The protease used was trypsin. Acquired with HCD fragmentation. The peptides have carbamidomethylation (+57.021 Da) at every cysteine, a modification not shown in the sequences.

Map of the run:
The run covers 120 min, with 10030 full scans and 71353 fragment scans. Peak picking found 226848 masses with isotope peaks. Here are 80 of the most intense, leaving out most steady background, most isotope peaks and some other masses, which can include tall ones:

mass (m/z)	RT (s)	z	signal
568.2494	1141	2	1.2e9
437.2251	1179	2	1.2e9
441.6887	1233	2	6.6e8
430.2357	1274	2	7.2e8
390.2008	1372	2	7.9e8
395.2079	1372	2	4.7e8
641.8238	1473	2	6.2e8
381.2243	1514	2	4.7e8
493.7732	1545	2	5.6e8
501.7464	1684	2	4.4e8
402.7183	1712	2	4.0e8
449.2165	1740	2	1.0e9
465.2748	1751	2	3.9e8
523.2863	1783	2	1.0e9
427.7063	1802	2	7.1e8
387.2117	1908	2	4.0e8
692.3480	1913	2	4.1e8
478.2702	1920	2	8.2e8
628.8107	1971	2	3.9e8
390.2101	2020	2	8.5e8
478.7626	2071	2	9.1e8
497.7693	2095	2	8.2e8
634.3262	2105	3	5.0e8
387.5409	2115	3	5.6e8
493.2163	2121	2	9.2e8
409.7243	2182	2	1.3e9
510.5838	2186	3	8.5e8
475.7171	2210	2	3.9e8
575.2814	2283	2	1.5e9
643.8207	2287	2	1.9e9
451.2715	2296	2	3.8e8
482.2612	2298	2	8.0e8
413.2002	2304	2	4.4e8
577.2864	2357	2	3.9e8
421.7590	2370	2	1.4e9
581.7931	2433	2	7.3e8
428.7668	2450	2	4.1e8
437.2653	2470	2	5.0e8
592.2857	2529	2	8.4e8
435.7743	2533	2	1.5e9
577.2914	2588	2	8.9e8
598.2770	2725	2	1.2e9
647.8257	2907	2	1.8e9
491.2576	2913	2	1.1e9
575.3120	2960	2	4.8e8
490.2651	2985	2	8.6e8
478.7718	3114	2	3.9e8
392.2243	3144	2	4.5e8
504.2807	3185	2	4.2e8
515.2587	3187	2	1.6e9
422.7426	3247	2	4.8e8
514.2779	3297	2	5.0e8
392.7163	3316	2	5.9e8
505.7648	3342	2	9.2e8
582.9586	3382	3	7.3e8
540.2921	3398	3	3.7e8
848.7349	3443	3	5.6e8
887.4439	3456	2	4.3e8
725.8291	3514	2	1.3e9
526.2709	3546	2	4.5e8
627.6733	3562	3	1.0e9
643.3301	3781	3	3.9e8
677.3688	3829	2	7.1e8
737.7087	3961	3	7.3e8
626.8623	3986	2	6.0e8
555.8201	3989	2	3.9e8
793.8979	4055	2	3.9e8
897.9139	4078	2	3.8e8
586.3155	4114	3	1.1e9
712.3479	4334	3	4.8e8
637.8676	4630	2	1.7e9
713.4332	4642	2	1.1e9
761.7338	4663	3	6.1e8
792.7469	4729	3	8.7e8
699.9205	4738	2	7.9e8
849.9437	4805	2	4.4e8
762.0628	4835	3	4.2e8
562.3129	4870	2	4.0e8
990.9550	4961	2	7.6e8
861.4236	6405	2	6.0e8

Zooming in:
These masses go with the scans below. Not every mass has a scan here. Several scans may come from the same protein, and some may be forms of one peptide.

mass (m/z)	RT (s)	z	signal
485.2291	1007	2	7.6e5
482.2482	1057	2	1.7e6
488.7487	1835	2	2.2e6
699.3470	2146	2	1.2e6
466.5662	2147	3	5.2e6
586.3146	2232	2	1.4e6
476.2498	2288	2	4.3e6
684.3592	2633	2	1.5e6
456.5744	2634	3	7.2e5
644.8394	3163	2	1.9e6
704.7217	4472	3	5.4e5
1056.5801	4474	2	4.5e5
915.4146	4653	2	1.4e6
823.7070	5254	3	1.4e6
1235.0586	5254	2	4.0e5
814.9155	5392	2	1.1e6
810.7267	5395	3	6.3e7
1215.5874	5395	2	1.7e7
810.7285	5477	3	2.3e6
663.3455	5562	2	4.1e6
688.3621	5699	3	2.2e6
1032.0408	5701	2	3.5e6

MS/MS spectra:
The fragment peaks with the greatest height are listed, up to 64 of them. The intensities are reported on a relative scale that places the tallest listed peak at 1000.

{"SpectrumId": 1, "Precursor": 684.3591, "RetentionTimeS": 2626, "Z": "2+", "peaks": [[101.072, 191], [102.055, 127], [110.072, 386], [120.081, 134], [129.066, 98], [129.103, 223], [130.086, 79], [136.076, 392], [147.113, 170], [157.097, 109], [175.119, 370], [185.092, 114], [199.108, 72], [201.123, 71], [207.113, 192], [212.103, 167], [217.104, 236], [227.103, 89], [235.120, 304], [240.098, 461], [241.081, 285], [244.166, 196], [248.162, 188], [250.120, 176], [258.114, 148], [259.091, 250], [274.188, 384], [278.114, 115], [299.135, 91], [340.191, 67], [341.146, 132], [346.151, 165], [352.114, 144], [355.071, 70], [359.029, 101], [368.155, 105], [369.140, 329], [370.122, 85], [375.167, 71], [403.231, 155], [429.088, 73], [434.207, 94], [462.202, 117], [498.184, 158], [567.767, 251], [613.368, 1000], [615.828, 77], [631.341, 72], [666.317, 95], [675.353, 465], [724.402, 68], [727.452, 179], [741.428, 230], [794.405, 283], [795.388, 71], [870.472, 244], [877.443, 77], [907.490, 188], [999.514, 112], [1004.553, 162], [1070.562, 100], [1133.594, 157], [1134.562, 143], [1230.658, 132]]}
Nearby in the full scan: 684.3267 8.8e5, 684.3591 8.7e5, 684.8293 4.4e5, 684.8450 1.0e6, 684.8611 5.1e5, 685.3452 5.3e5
Likeliest peptide: HPENYPQLTIR (0.99)
Matched peaks:
* 175.119 = y1+
* 727.452 = y6+
* 1004.553 = y8+
* 1133.594 = y9+
* 1230.658 = y10+
* 615.828 = y10++
* 235.120 = b2+
* 613.368 = y5-NH3+
* 346.151 = b3-H2O+
* 675.353 = parent-H2O++
* 341.146 = int. PEN
* 375.167 = int. NYP
* 101.072 = immonium Q
* 102.055 = immonium E
* 110.072 = immonium H
* 136.076 = immonium Y

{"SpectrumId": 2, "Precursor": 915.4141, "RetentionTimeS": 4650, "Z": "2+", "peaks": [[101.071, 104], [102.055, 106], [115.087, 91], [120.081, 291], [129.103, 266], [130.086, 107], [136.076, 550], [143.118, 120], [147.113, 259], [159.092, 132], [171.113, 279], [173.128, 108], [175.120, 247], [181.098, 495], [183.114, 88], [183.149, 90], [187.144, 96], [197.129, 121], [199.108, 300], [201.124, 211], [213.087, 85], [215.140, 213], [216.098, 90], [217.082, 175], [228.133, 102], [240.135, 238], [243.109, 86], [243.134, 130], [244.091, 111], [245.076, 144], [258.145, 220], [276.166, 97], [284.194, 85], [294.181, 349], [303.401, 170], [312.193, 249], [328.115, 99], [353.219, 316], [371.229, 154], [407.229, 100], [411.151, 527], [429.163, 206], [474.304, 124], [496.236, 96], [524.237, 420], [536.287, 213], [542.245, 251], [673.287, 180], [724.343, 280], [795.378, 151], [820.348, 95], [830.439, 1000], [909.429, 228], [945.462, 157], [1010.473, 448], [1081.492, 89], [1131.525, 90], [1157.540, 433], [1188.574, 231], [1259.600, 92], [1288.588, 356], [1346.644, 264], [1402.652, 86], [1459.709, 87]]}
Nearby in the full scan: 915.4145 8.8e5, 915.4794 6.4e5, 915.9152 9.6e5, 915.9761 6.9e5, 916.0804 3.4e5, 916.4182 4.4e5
Likeliest peptide: DDPTLMFTNAGMNQFK (0.99)
Matched peaks:
* 147.113 = y1+
* 294.181 = y2+
* 536.287 = y4+
* 724.343 = y6+
* 795.378 = y7+
* 909.429 = y8+
* 1010.473 = y9+
* 1157.540 = y10+
* 1288.588 = y11+
* 328.115 = b3+
* 429.163 = b4+
* 542.245 = b5+
* 673.287 = b6+
* 820.348 = b7+
* 129.103 = y1-H2O+
* 130.086 = y1-NH3+
* 411.151 = b4-H2O+
* 524.237 = b5-H2O+
* 243.109 = int. NAG
* 312.193 = int. PTL
* 101.071 = immonium Q
* 120.081 = immonium F
Another precursor seems to contribute: AVSIISAGWDPGSDSIVR (2+, m/z 915.48): b2+ 171.113, y1+ 175.120, b3+ 258.145, b4+ 371.229, y4+ 474.304, y8+ 830.439, y9+ 945.462, y12+ 1259.600

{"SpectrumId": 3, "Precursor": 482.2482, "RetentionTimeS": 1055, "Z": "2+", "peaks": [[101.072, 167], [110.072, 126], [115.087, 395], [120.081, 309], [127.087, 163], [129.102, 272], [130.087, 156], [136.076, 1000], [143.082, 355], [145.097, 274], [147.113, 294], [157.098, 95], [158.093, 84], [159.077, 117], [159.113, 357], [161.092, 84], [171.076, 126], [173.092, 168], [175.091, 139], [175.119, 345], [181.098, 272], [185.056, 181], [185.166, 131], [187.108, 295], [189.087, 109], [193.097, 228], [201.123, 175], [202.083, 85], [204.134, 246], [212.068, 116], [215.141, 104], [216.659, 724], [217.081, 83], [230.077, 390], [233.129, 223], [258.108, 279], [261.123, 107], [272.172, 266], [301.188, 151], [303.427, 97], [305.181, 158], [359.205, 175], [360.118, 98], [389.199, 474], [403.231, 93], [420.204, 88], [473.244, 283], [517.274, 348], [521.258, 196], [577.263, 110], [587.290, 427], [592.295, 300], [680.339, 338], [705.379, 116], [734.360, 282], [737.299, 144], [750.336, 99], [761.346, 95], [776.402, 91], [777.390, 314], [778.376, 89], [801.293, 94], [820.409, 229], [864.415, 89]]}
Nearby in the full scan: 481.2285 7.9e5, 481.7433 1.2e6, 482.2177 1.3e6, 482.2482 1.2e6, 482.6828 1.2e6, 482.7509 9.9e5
Likeliest peptide: VSPYNAQGK (0.99)
Matched peaks:
* 147.113 = y1+
* 204.134 = y2+
* 403.231 = y4+
* 517.274 = y5+
* 680.339 = y6+
* 777.390 = y7+
* 389.199 = y7++
* 864.415 = y8+
* 187.108 = b2+
* 129.102 = y1-H2O+
* 130.087 = y1-NH3+
* 159.113 = a2+
* 473.244 = parent-H2O++
* 101.072 = immonium Q
* 136.076 = immonium Y

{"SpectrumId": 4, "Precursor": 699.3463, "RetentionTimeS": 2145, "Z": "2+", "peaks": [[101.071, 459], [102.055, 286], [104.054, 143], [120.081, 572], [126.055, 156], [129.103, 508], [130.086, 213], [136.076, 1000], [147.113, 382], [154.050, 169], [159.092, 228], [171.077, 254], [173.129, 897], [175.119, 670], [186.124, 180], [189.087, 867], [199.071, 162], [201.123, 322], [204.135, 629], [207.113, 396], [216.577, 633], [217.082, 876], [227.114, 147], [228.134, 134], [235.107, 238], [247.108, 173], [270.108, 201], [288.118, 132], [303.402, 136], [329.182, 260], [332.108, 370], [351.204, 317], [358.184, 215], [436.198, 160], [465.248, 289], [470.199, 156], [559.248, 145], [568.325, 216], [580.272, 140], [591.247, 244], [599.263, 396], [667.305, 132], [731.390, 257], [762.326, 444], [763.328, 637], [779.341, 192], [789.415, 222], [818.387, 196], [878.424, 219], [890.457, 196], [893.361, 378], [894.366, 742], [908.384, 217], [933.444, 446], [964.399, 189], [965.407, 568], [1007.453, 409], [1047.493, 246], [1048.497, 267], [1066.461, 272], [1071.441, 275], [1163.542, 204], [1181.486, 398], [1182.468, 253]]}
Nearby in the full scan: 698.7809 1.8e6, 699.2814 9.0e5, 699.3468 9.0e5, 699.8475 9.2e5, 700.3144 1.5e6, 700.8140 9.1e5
Likeliest peptide: SRNPIYSN(deam)NFGK (0.99)
Matched peaks:
* 147.113 = y1+
* 204.135 = y2+
* 351.204 = y3+
* 465.248 = y4+
* 580.272 = y5+
* 667.305 = y6+
* 358.184 = b3+
* 568.325 = b5+
* 731.390 = b6+
* 933.444 = b8+
* 1047.493 = b9+
* 129.103 = y1-H2O+
* 130.086 = y1-NH3+
* 186.124 = y2-H2O+
* 227.114 = b2-NH3+
* 120.081 = immonium F
* 136.076 = immonium Y
* 1048.497 = b9+ isotope

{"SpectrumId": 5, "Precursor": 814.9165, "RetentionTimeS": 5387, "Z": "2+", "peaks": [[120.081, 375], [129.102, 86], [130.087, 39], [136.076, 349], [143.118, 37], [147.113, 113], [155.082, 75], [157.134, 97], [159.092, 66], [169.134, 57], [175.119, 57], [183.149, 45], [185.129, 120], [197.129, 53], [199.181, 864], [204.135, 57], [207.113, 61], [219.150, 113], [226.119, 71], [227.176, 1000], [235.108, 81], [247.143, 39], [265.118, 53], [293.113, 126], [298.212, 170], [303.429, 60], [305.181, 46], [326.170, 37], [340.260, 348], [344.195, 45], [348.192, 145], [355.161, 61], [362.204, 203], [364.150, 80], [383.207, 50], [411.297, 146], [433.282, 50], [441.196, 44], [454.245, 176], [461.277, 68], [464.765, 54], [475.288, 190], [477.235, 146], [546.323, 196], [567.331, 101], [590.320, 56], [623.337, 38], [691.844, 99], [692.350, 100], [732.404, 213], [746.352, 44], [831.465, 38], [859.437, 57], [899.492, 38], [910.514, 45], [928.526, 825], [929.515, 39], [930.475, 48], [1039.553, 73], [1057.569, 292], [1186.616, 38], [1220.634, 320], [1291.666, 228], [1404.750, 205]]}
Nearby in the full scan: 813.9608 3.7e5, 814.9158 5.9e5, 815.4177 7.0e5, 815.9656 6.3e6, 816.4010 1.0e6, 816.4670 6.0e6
Likeliest peptide: FVPGAEEYILESFK (0.90)
Matched peaks:
* 147.113 = y1+
* 623.337 = y5+
* 899.492 = y7+
* 691.844 = y12++
* 247.143 = b2+
* 344.195 = b3+
* 129.102 = y1-H2O+
* 130.087 = y1-NH3+
* 383.207 = b4-H2O+
* 454.245 = b5-H2O+
* 219.150 = a2+
* 120.081 = immonium F
* 136.076 = immonium Y
* 692.350 = y12++ isotope

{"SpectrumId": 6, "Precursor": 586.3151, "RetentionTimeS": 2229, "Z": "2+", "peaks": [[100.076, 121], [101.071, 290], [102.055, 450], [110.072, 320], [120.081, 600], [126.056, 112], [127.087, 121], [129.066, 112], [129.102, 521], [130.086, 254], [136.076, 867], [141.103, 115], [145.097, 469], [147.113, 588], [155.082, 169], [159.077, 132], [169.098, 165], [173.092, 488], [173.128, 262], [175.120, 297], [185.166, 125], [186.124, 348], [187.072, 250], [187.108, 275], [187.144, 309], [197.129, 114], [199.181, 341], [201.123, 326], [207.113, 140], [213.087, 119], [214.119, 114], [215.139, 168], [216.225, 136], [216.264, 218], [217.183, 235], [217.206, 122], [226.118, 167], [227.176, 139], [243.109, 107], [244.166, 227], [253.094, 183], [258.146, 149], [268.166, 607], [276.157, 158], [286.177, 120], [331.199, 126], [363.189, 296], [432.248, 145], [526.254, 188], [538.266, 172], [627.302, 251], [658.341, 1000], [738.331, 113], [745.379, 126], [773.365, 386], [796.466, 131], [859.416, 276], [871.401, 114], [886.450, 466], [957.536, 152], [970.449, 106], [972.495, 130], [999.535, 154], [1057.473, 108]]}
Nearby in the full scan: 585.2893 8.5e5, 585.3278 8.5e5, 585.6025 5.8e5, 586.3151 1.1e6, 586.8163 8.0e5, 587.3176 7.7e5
Likeliest peptide: ATIIDPETSPK (0.99)
Matched peaks:
* 147.113 = y1+
* 244.166 = y2+
* 331.199 = y3+
* 432.248 = y4+
* 658.341 = y6+
* 773.365 = y7+
* 886.450 = y8+
* 999.535 = y9+
* 173.092 = b2+
* 286.177 = b3+
* 129.102 = y1-H2O+
* 130.086 = y1-NH3+
* 155.082 = b2-H2O+
* 268.166 = b3-H2O+
* 145.097 = a2+
* 102.055 = immonium E

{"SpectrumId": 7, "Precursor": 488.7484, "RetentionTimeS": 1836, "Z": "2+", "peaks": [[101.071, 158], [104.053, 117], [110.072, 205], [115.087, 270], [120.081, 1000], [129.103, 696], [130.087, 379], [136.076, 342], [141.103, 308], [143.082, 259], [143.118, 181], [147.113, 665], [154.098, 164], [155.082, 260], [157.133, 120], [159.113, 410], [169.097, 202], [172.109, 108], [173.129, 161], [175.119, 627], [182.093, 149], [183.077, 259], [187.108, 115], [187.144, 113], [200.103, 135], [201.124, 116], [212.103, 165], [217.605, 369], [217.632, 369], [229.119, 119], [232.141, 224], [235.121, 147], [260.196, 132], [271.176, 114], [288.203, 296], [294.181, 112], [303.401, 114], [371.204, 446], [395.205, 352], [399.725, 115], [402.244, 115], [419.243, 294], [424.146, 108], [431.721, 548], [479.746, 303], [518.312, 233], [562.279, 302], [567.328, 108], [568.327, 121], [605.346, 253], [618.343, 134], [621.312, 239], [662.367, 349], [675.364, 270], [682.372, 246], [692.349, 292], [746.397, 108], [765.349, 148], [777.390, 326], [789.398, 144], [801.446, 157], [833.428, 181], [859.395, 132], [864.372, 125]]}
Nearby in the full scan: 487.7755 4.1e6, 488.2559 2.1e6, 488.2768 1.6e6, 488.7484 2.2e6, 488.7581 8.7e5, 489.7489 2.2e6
Likeliest peptide: QADGSVMLR (0.99)
Matched peaks:
* 175.119 = y1+
* 288.203 = y2+
* 419.243 = y3+
* 518.312 = y4+
* 605.346 = y5+
* 662.367 = y6+
* 777.390 = y7+
* 200.103 = b2+
* 271.176 = y2-NH3+
* 182.093 = b2-H2O+
* 183.077 = b2-NH3+
* 101.071 = a1+
* 172.109 = a2+
* 479.746 = parent-H2O++
* 104.053 = immonium M

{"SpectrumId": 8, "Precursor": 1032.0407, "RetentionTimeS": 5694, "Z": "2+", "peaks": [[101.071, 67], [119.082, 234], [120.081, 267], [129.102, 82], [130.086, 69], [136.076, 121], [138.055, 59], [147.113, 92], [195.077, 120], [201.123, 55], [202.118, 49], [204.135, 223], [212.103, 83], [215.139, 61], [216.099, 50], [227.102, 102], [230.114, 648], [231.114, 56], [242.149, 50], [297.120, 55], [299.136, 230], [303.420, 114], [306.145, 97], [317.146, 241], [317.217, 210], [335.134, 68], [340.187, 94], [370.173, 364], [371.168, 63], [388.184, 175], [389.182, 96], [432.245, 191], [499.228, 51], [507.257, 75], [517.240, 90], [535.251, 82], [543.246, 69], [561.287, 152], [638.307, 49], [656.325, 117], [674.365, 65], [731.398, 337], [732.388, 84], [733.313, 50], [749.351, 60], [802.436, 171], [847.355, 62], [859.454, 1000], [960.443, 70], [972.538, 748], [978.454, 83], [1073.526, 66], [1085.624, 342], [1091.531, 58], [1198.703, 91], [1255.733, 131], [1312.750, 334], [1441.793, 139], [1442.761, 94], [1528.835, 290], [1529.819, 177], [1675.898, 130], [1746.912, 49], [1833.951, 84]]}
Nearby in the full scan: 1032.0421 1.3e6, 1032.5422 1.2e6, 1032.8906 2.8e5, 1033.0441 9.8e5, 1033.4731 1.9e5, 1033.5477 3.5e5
Likeliest peptide: TQSAFSEGGLIIGAGLEDLGK (0.99)
Matched peaks:
* 147.113 = y1+
* 204.135 = y2+
* 317.217 = y3+
* 432.245 = y4+
* 561.287 = y5+
* 674.365 = y6+
* 731.398 = y7+
* 802.436 = y8+
* 859.454 = y9+
* 972.538 = y10+
* 1085.624 = y11+
* 1198.703 = y12+
* 1255.733 = y13+
* 1312.750 = y14+
* 1441.793 = y15+
* 1528.835 = y16+
* 1675.898 = y17+
* 1746.912 = y18+
* 1833.951 = y19+
* 230.114 = b2+
* 317.146 = b3+
* 388.184 = b4+
* 535.251 = b5+
* 978.454 = b10+
* 1091.531 = b11+
* 129.102 = y1-H2O+
* 130.086 = y1-NH3+
* 212.103 = b2-H2O+
* 299.136 = b3-H2O+
* 370.173 = b4-H2O+
* 517.240 = b5-H2O+
* 733.313 = b7-H2O+
* 847.355 = b9-H2O+
* 960.443 = b10-H2O+
* 1073.526 = b11-H2O+
* 202.118 = a2+
* 507.257 = a5+
* 216.099 = int. QS
* 242.149 = int. IGA
* 306.145 = int. SAF
* 101.071 = immonium Q
* 120.081 = immonium F

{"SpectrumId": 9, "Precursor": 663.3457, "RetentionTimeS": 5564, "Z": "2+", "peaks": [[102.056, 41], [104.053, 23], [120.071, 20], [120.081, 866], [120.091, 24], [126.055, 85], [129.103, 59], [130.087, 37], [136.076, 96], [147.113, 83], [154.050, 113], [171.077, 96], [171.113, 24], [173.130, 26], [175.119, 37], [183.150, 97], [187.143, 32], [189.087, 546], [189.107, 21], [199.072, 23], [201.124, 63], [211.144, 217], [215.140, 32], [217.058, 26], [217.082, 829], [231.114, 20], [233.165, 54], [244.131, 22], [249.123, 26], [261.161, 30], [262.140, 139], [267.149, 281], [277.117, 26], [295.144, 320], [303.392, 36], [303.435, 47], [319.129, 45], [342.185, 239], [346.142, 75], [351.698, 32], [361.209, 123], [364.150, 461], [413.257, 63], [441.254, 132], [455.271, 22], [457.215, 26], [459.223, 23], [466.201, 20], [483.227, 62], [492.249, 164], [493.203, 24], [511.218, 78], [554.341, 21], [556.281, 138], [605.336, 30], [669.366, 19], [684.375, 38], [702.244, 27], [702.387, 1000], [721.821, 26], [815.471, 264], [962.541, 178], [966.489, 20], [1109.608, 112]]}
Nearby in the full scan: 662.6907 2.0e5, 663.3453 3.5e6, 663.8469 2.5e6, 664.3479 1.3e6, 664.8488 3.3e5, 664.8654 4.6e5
Likeliest peptide: SEFFIPLMVDK (0.99)
Matched peaks:
* 147.113 = y1+
* 262.140 = y2+
* 361.209 = y3+
* 492.249 = y4+
* 605.336 = y5+
* 702.387 = y6+
* 351.698 = y6++
* 815.471 = y7+
* 962.541 = y8+
* 1109.608 = y9+
* 217.082 = b2+
* 364.150 = b3+
* 511.218 = b4+
* 129.103 = y1-H2O+
* 130.087 = y1-NH3+
* 244.131 = y2-H2O+
* 684.375 = y6-H2O+
* 199.072 = b2-H2O+
* 346.142 = b3-H2O+
* 189.087 = a2+
* 483.227 = a4+
* 183.150 = int. IP-CO
* 211.144 = int. IP
* 231.114 = int. MV
* 233.165 = int. FI-CO
* 249.123 = int. EF-CO
* 261.161 = int. FI
* 267.149 = int. FF-CO
* 277.117 = int. EF
* 295.144 = int. FF
* 342.185 = int. PLM
* 441.254 = int. PLMV
* 455.271 = int. IPLM
* 556.281 = int. PLMVD
* 102.056 = immonium E
* 104.053 = immonium M
* 120.081 = immonium F

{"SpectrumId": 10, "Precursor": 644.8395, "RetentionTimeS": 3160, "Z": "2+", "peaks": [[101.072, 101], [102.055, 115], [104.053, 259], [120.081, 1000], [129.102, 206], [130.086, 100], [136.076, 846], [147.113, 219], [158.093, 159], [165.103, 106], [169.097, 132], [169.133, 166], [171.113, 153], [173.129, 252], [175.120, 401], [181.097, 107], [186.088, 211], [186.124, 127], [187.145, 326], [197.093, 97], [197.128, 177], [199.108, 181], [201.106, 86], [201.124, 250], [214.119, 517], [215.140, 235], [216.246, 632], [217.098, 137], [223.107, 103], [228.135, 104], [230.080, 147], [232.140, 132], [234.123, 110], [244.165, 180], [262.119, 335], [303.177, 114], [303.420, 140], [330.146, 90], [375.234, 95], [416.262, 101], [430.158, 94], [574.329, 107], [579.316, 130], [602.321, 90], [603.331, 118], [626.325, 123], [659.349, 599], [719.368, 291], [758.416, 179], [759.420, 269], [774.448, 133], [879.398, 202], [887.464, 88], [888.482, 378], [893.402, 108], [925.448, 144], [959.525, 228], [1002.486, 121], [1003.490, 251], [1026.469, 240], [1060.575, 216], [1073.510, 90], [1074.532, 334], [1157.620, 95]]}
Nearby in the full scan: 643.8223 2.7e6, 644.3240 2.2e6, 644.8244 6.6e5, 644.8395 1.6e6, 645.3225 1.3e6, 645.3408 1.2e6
Likeliest peptide: MPTANLSSAIAGR (0.99)
Matched peaks:
* 175.120 = y1+
* 232.140 = y2+
* 303.177 = y3+
* 416.262 = y4+
* 574.329 = y6+
* 774.448 = y8+
* 888.482 = y9+
* 959.525 = y10+
* 1060.575 = y11+
* 1157.620 = y12+
* 579.316 = y12++
* 330.146 = b3+
* 158.093 = y1-NH3+
* 201.106 = a2+
* 104.053 = immonium M
Another precursor seems to contribute: VNADEVGGEALGR (2+, m/z 643.82): b2+ 214.119, y6+ 602.321, y7+ 659.349, y8+ 758.416, y10+ 1002.486

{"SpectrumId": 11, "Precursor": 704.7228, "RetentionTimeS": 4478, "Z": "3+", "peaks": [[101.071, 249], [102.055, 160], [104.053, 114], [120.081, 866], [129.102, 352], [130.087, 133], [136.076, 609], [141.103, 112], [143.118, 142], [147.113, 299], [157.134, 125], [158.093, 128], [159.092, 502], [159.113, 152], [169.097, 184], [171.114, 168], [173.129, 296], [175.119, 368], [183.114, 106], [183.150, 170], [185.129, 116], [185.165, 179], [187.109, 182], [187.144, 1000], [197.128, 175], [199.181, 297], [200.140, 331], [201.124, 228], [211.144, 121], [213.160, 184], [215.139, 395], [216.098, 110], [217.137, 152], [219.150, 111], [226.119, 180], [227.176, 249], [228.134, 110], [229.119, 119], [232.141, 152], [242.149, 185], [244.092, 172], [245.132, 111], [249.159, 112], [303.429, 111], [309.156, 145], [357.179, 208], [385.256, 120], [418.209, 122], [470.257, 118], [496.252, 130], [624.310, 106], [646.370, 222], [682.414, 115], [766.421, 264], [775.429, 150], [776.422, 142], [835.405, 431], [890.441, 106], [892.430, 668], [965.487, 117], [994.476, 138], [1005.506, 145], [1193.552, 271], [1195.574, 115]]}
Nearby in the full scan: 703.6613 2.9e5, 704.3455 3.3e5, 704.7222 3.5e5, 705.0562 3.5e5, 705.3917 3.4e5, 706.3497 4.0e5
Likeliest peptide: LLDQVVIPAGTLGPNQSYAR (0.90)
Matched peaks:
* 175.119 = y1+
* 496.252 = y4+
* 624.310 = y5+
* 835.405 = y7+
* 418.209 = y7++
* 892.430 = y8+
* 1005.506 = y9+
* 227.176 = b2+
* 470.257 = b4+
* 158.093 = y1-NH3+
* 199.181 = a2+
* 226.119 = int. PAG
* 357.179 = int. LDQ
* 101.071 = immonium Q
* 136.076 = immonium Y

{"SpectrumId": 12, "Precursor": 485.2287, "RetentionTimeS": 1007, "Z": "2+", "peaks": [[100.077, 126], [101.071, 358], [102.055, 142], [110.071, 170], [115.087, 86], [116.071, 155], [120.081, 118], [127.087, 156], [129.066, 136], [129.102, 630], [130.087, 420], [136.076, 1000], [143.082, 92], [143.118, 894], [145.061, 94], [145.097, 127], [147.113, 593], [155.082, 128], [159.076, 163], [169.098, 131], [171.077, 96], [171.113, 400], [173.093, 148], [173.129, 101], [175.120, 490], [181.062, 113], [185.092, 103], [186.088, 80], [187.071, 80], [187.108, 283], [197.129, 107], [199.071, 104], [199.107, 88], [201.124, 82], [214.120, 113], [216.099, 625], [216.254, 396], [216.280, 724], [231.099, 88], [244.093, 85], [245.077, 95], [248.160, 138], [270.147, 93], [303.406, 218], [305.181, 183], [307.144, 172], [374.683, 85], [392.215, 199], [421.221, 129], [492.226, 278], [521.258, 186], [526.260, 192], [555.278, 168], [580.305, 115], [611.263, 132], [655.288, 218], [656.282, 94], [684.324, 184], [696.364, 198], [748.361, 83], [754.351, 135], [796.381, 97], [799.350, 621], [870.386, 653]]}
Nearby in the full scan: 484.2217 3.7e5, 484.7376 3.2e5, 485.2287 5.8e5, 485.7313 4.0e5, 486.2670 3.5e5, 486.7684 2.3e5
Likeliest peptide: VADEYSGTK (0.90)
Matched peaks:
* 147.113 = y1+
* 248.160 = y2+
* 305.181 = y3+
* 392.215 = y4+
* 555.278 = y5+
* 684.324 = y6+
* 799.350 = y7+
* 870.386 = y8+
* 171.113 = b2+
* 129.102 = y1-H2O+
* 130.087 = y1-NH3+
* 143.118 = a2+
* 102.055 = immonium E
* 136.076 = immonium Y

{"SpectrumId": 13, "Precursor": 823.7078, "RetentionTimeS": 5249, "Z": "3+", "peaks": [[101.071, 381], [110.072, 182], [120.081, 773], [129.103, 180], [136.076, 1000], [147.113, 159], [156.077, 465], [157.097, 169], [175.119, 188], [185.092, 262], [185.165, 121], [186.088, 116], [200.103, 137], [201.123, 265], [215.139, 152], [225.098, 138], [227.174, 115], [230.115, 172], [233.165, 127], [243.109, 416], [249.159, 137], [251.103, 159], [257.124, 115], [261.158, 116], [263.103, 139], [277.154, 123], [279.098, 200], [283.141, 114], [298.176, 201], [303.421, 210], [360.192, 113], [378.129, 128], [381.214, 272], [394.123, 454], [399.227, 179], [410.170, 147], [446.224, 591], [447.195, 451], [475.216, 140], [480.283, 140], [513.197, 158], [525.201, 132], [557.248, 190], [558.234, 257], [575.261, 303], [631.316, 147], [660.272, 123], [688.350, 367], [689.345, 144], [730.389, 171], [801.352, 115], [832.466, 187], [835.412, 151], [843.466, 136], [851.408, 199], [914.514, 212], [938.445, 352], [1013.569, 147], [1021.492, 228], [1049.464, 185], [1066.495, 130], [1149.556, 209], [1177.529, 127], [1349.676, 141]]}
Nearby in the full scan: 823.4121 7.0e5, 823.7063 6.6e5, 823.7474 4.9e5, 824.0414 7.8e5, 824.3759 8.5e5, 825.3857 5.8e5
Likeliest peptide: YDDFFLSSTQAQQSYLQGFSH (0.99)
Matched peaks:
* 156.077 = y1+
* 243.109 = y2+
* 447.195 = y4+
* 575.261 = y5+
* 688.350 = y6+
* 851.408 = y7+
* 938.445 = y8+
* 1066.495 = y9+
* 279.098 = b2+
* 394.123 = b3+
* 801.352 = b6+
* 225.098 = y2-H2O+
* 557.248 = y5-H2O+
* 558.234 = y5-NH3+
* 1049.464 = y9-NH3+
* 1177.529 = y10-NH3+
* 251.103 = a2+
* 186.088 = int. QG
* 200.103 = int. QA
* 201.123 = int. LS
* 230.115 = int. TQ
* 233.165 = int. FL-CO
* 249.159 = int. YL-CO
* 257.124 = int. QQ
* 261.158 = int. FL
* 263.103 = int. DF
* 277.154 = int. YL
* 378.129 = int. DDF
* 410.170 = int. DFF
* 525.201 = int. DDFF
* 101.071 = immonium Q
* 110.072 = immonium H
* 120.081 = immonium F
* 136.076 = immonium Y

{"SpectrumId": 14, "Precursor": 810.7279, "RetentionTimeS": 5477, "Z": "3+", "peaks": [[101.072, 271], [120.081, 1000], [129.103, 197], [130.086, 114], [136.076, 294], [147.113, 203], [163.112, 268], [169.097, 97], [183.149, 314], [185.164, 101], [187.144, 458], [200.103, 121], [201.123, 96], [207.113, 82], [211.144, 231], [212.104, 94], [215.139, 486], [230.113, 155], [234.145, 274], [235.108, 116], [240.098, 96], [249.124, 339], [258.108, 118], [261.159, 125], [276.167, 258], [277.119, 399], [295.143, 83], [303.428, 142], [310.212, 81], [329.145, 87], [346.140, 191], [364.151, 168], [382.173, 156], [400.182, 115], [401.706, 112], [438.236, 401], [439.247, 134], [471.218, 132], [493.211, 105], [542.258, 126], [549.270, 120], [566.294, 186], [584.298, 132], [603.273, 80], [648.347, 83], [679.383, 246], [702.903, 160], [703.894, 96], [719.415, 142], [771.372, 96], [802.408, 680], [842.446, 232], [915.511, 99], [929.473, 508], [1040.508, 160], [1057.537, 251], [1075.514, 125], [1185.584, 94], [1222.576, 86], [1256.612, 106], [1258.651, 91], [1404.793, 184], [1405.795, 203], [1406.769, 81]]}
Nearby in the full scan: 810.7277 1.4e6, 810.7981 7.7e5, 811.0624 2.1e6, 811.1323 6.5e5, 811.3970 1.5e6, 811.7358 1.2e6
Likeliest peptide: FESFFLSSTQAQQSYLQGFSK (0.99)
Matched peaks:
* 147.113 = y1+
* 234.145 = y2+
* 438.236 = y4+
* 566.294 = y5+
* 679.383 = y6+
* 842.446 = y7+
* 929.473 = y8+
* 1057.537 = y9+
* 1185.584 = y10+
* 277.119 = b2+
* 364.151 = b3+
* 771.372 = b6+
* 129.103 = y1-H2O+
* 130.086 = y1-NH3+
* 549.270 = y5-NH3+
* 1040.508 = y9-NH3+
* 584.298 = y10-H2O++
* 346.140 = b3-H2O+
* 493.211 = b4-H2O+
* 249.124 = a2+
* 200.103 = int. QA
* 201.123 = int. LS
* 207.113 = int. SF-CO
* 212.104 = int. TQ-H2O
* 230.113 = int. TQ
* 235.108 = int. SF
* 261.159 = int. FL
* 295.143 = int. FF
* 101.072 = immonium Q
* 120.081 = immonium F
* 136.076 = immonium Y

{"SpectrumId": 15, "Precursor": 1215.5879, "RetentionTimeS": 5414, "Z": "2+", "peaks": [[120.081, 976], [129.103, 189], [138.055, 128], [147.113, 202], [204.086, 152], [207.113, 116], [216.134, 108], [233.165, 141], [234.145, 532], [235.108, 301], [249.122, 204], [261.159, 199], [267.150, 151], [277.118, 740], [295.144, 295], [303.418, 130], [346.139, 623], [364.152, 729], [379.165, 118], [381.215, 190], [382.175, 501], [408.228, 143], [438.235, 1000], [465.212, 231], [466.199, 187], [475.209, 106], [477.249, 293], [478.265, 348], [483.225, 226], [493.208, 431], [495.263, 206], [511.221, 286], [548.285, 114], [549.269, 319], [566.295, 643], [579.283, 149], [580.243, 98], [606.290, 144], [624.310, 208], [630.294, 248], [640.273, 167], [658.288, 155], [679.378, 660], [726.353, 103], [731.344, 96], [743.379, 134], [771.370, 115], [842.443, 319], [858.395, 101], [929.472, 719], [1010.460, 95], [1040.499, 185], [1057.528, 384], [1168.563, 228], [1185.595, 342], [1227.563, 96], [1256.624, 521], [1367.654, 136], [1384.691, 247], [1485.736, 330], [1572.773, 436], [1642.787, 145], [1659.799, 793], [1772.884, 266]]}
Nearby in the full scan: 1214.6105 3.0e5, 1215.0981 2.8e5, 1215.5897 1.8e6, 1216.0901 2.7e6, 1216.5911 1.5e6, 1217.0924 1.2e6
Same neutral mass as scan 14, at another charge. The peaks in common include scan 14's y2+, y4+, y5+, y6+, y7+, y8+, y9+ and y10+.
Likeliest peptide: FESFFLSSTQAQQSYLQGFSK (0.99)
Matched peaks:
* 147.113 = y1+
* 234.145 = y2+
* 381.215 = y3+
* 438.235 = y4+
* 566.295 = y5+
* 679.378 = y6+
* 842.443 = y7+
* 929.472 = y8+
* 1057.528 = y9+
* 1185.595 = y10+
* 1256.624 = y11+
* 1384.691 = y12+
* 1485.736 = y13+
* 743.379 = y13++
* 1572.773 = y14+
* 1659.799 = y15+
* 1772.884 = y16+
* 277.118 = b2+
* 364.152 = b3+
* 511.221 = b4+
* 658.288 = b5+
* 771.370 = b6+
* 858.395 = b7+
* 129.103 = y1-H2O+
* 216.134 = y2-H2O+
* 548.285 = y5-H2O+
* 549.269 = y5-NH3+
* 1040.499 = y9-NH3+
* 1168.563 = y10-NH3+
* 1367.654 = y12-NH3+
* 1642.787 = y15-NH3+
* 346.139 = b3-H2O+
* 493.208 = b4-H2O+
* 640.273 = b5-H2O+
* 1227.563 = b11-H2O+
* 249.122 = a2+
* 483.225 = a4+
* 630.294 = a5+
* 207.113 = int. SF-CO
* 233.165 = int. FL-CO
* 235.108 = int. SF
* 261.159 = int. FL
* 267.150 = int. FF-CO
* 295.144 = int. FF
* 379.165 = int. QSY
* 382.175 = int. SFF
* 408.228 = int. FFL
* 495.263 = int. SFFL
* 120.081 = immonium F

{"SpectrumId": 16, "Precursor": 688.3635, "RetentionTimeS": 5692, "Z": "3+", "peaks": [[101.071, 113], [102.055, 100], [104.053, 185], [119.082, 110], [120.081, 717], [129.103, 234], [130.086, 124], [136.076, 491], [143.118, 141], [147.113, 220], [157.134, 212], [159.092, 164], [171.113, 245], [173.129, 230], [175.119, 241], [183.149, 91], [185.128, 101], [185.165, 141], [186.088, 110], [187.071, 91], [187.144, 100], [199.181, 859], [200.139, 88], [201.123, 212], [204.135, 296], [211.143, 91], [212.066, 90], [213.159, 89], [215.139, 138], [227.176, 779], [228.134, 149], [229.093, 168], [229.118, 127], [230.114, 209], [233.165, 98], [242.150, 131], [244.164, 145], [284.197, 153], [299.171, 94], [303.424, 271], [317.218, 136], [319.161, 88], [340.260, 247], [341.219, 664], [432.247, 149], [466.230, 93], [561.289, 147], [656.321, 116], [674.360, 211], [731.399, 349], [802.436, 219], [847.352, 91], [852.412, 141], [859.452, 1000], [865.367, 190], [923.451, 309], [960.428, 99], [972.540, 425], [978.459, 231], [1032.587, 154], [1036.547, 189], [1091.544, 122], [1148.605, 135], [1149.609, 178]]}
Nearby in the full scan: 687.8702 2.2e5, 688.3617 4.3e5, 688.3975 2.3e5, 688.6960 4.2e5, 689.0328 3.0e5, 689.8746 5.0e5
The same neutral mass as scan 8, in a different charge state and at about the same time. The peaks in common include scan 8's y2+, y3+, y4+, y5+, y7+, y8+, y9+ and y10+.
Likeliest peptide: TQSAFSEGGLIIGAGLEDLGK (0.99)
Matched peaks:
* 147.113 = y1+
* 204.135 = y2+
* 317.218 = y3+
* 432.247 = y4+
* 561.289 = y5+
* 731.399 = y7+
* 802.436 = y8+
* 859.452 = y9+
* 972.540 = y10+
* 230.114 = b2+
* 865.367 = b9+
* 978.459 = b10+
* 1091.544 = b11+
* 129.103 = y1-H2O+
* 130.086 = y1-NH3+
* 847.352 = b9-H2O+
* 186.088 = int. GAG
* 228.134 = int. GGL
* 242.150 = int. IGA
* 284.197 = int. GLI
* 299.171 = int. IGAG
* 340.260 = int. LII
* 341.219 = int. GGLI
* 101.071 = immonium Q
* 102.055 = immonium E
* 120.081 = immonium F

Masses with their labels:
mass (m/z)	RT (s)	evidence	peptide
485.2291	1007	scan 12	VADEYSGTK
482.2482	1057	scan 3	VSPYNAQGK
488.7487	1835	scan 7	QADGSVMLR
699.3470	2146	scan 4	SRNPIYSN(deam)NFGK
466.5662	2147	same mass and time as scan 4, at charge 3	SRNPIYSN(deam)NFGK
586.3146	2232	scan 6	ATIIDPETSPK
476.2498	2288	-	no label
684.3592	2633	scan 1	HPENYPQLTIR
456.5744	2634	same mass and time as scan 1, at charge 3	HPENYPQLTIR
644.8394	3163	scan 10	MPTANLSSAIAGR
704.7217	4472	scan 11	LLDQVVIPAGTLGPNQSYAR
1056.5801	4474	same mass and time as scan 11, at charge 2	LLDQVVIPAGTLGPNQSYAR
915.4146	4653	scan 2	DDPTLMFTNAGMNQFK
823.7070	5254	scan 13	YDDFFLSSTQAQQSYLQGFSH
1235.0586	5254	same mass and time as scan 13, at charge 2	YDDFFLSSTQAQQSYLQGFSH
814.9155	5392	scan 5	FVPGAEEYILESFK
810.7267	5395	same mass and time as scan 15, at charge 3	FESFFLSSTQAQQSYLQGFSK
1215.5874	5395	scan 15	FESFFLSSTQAQQSYLQGFSK
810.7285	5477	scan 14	FESFFLSSTQAQQSYLQGFSK
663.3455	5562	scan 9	SEFFIPLMVDK
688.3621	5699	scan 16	TQSAFSEGGLIIGAGLEDLGK
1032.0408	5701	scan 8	TQSAFSEGGLIIGAGLEDLGK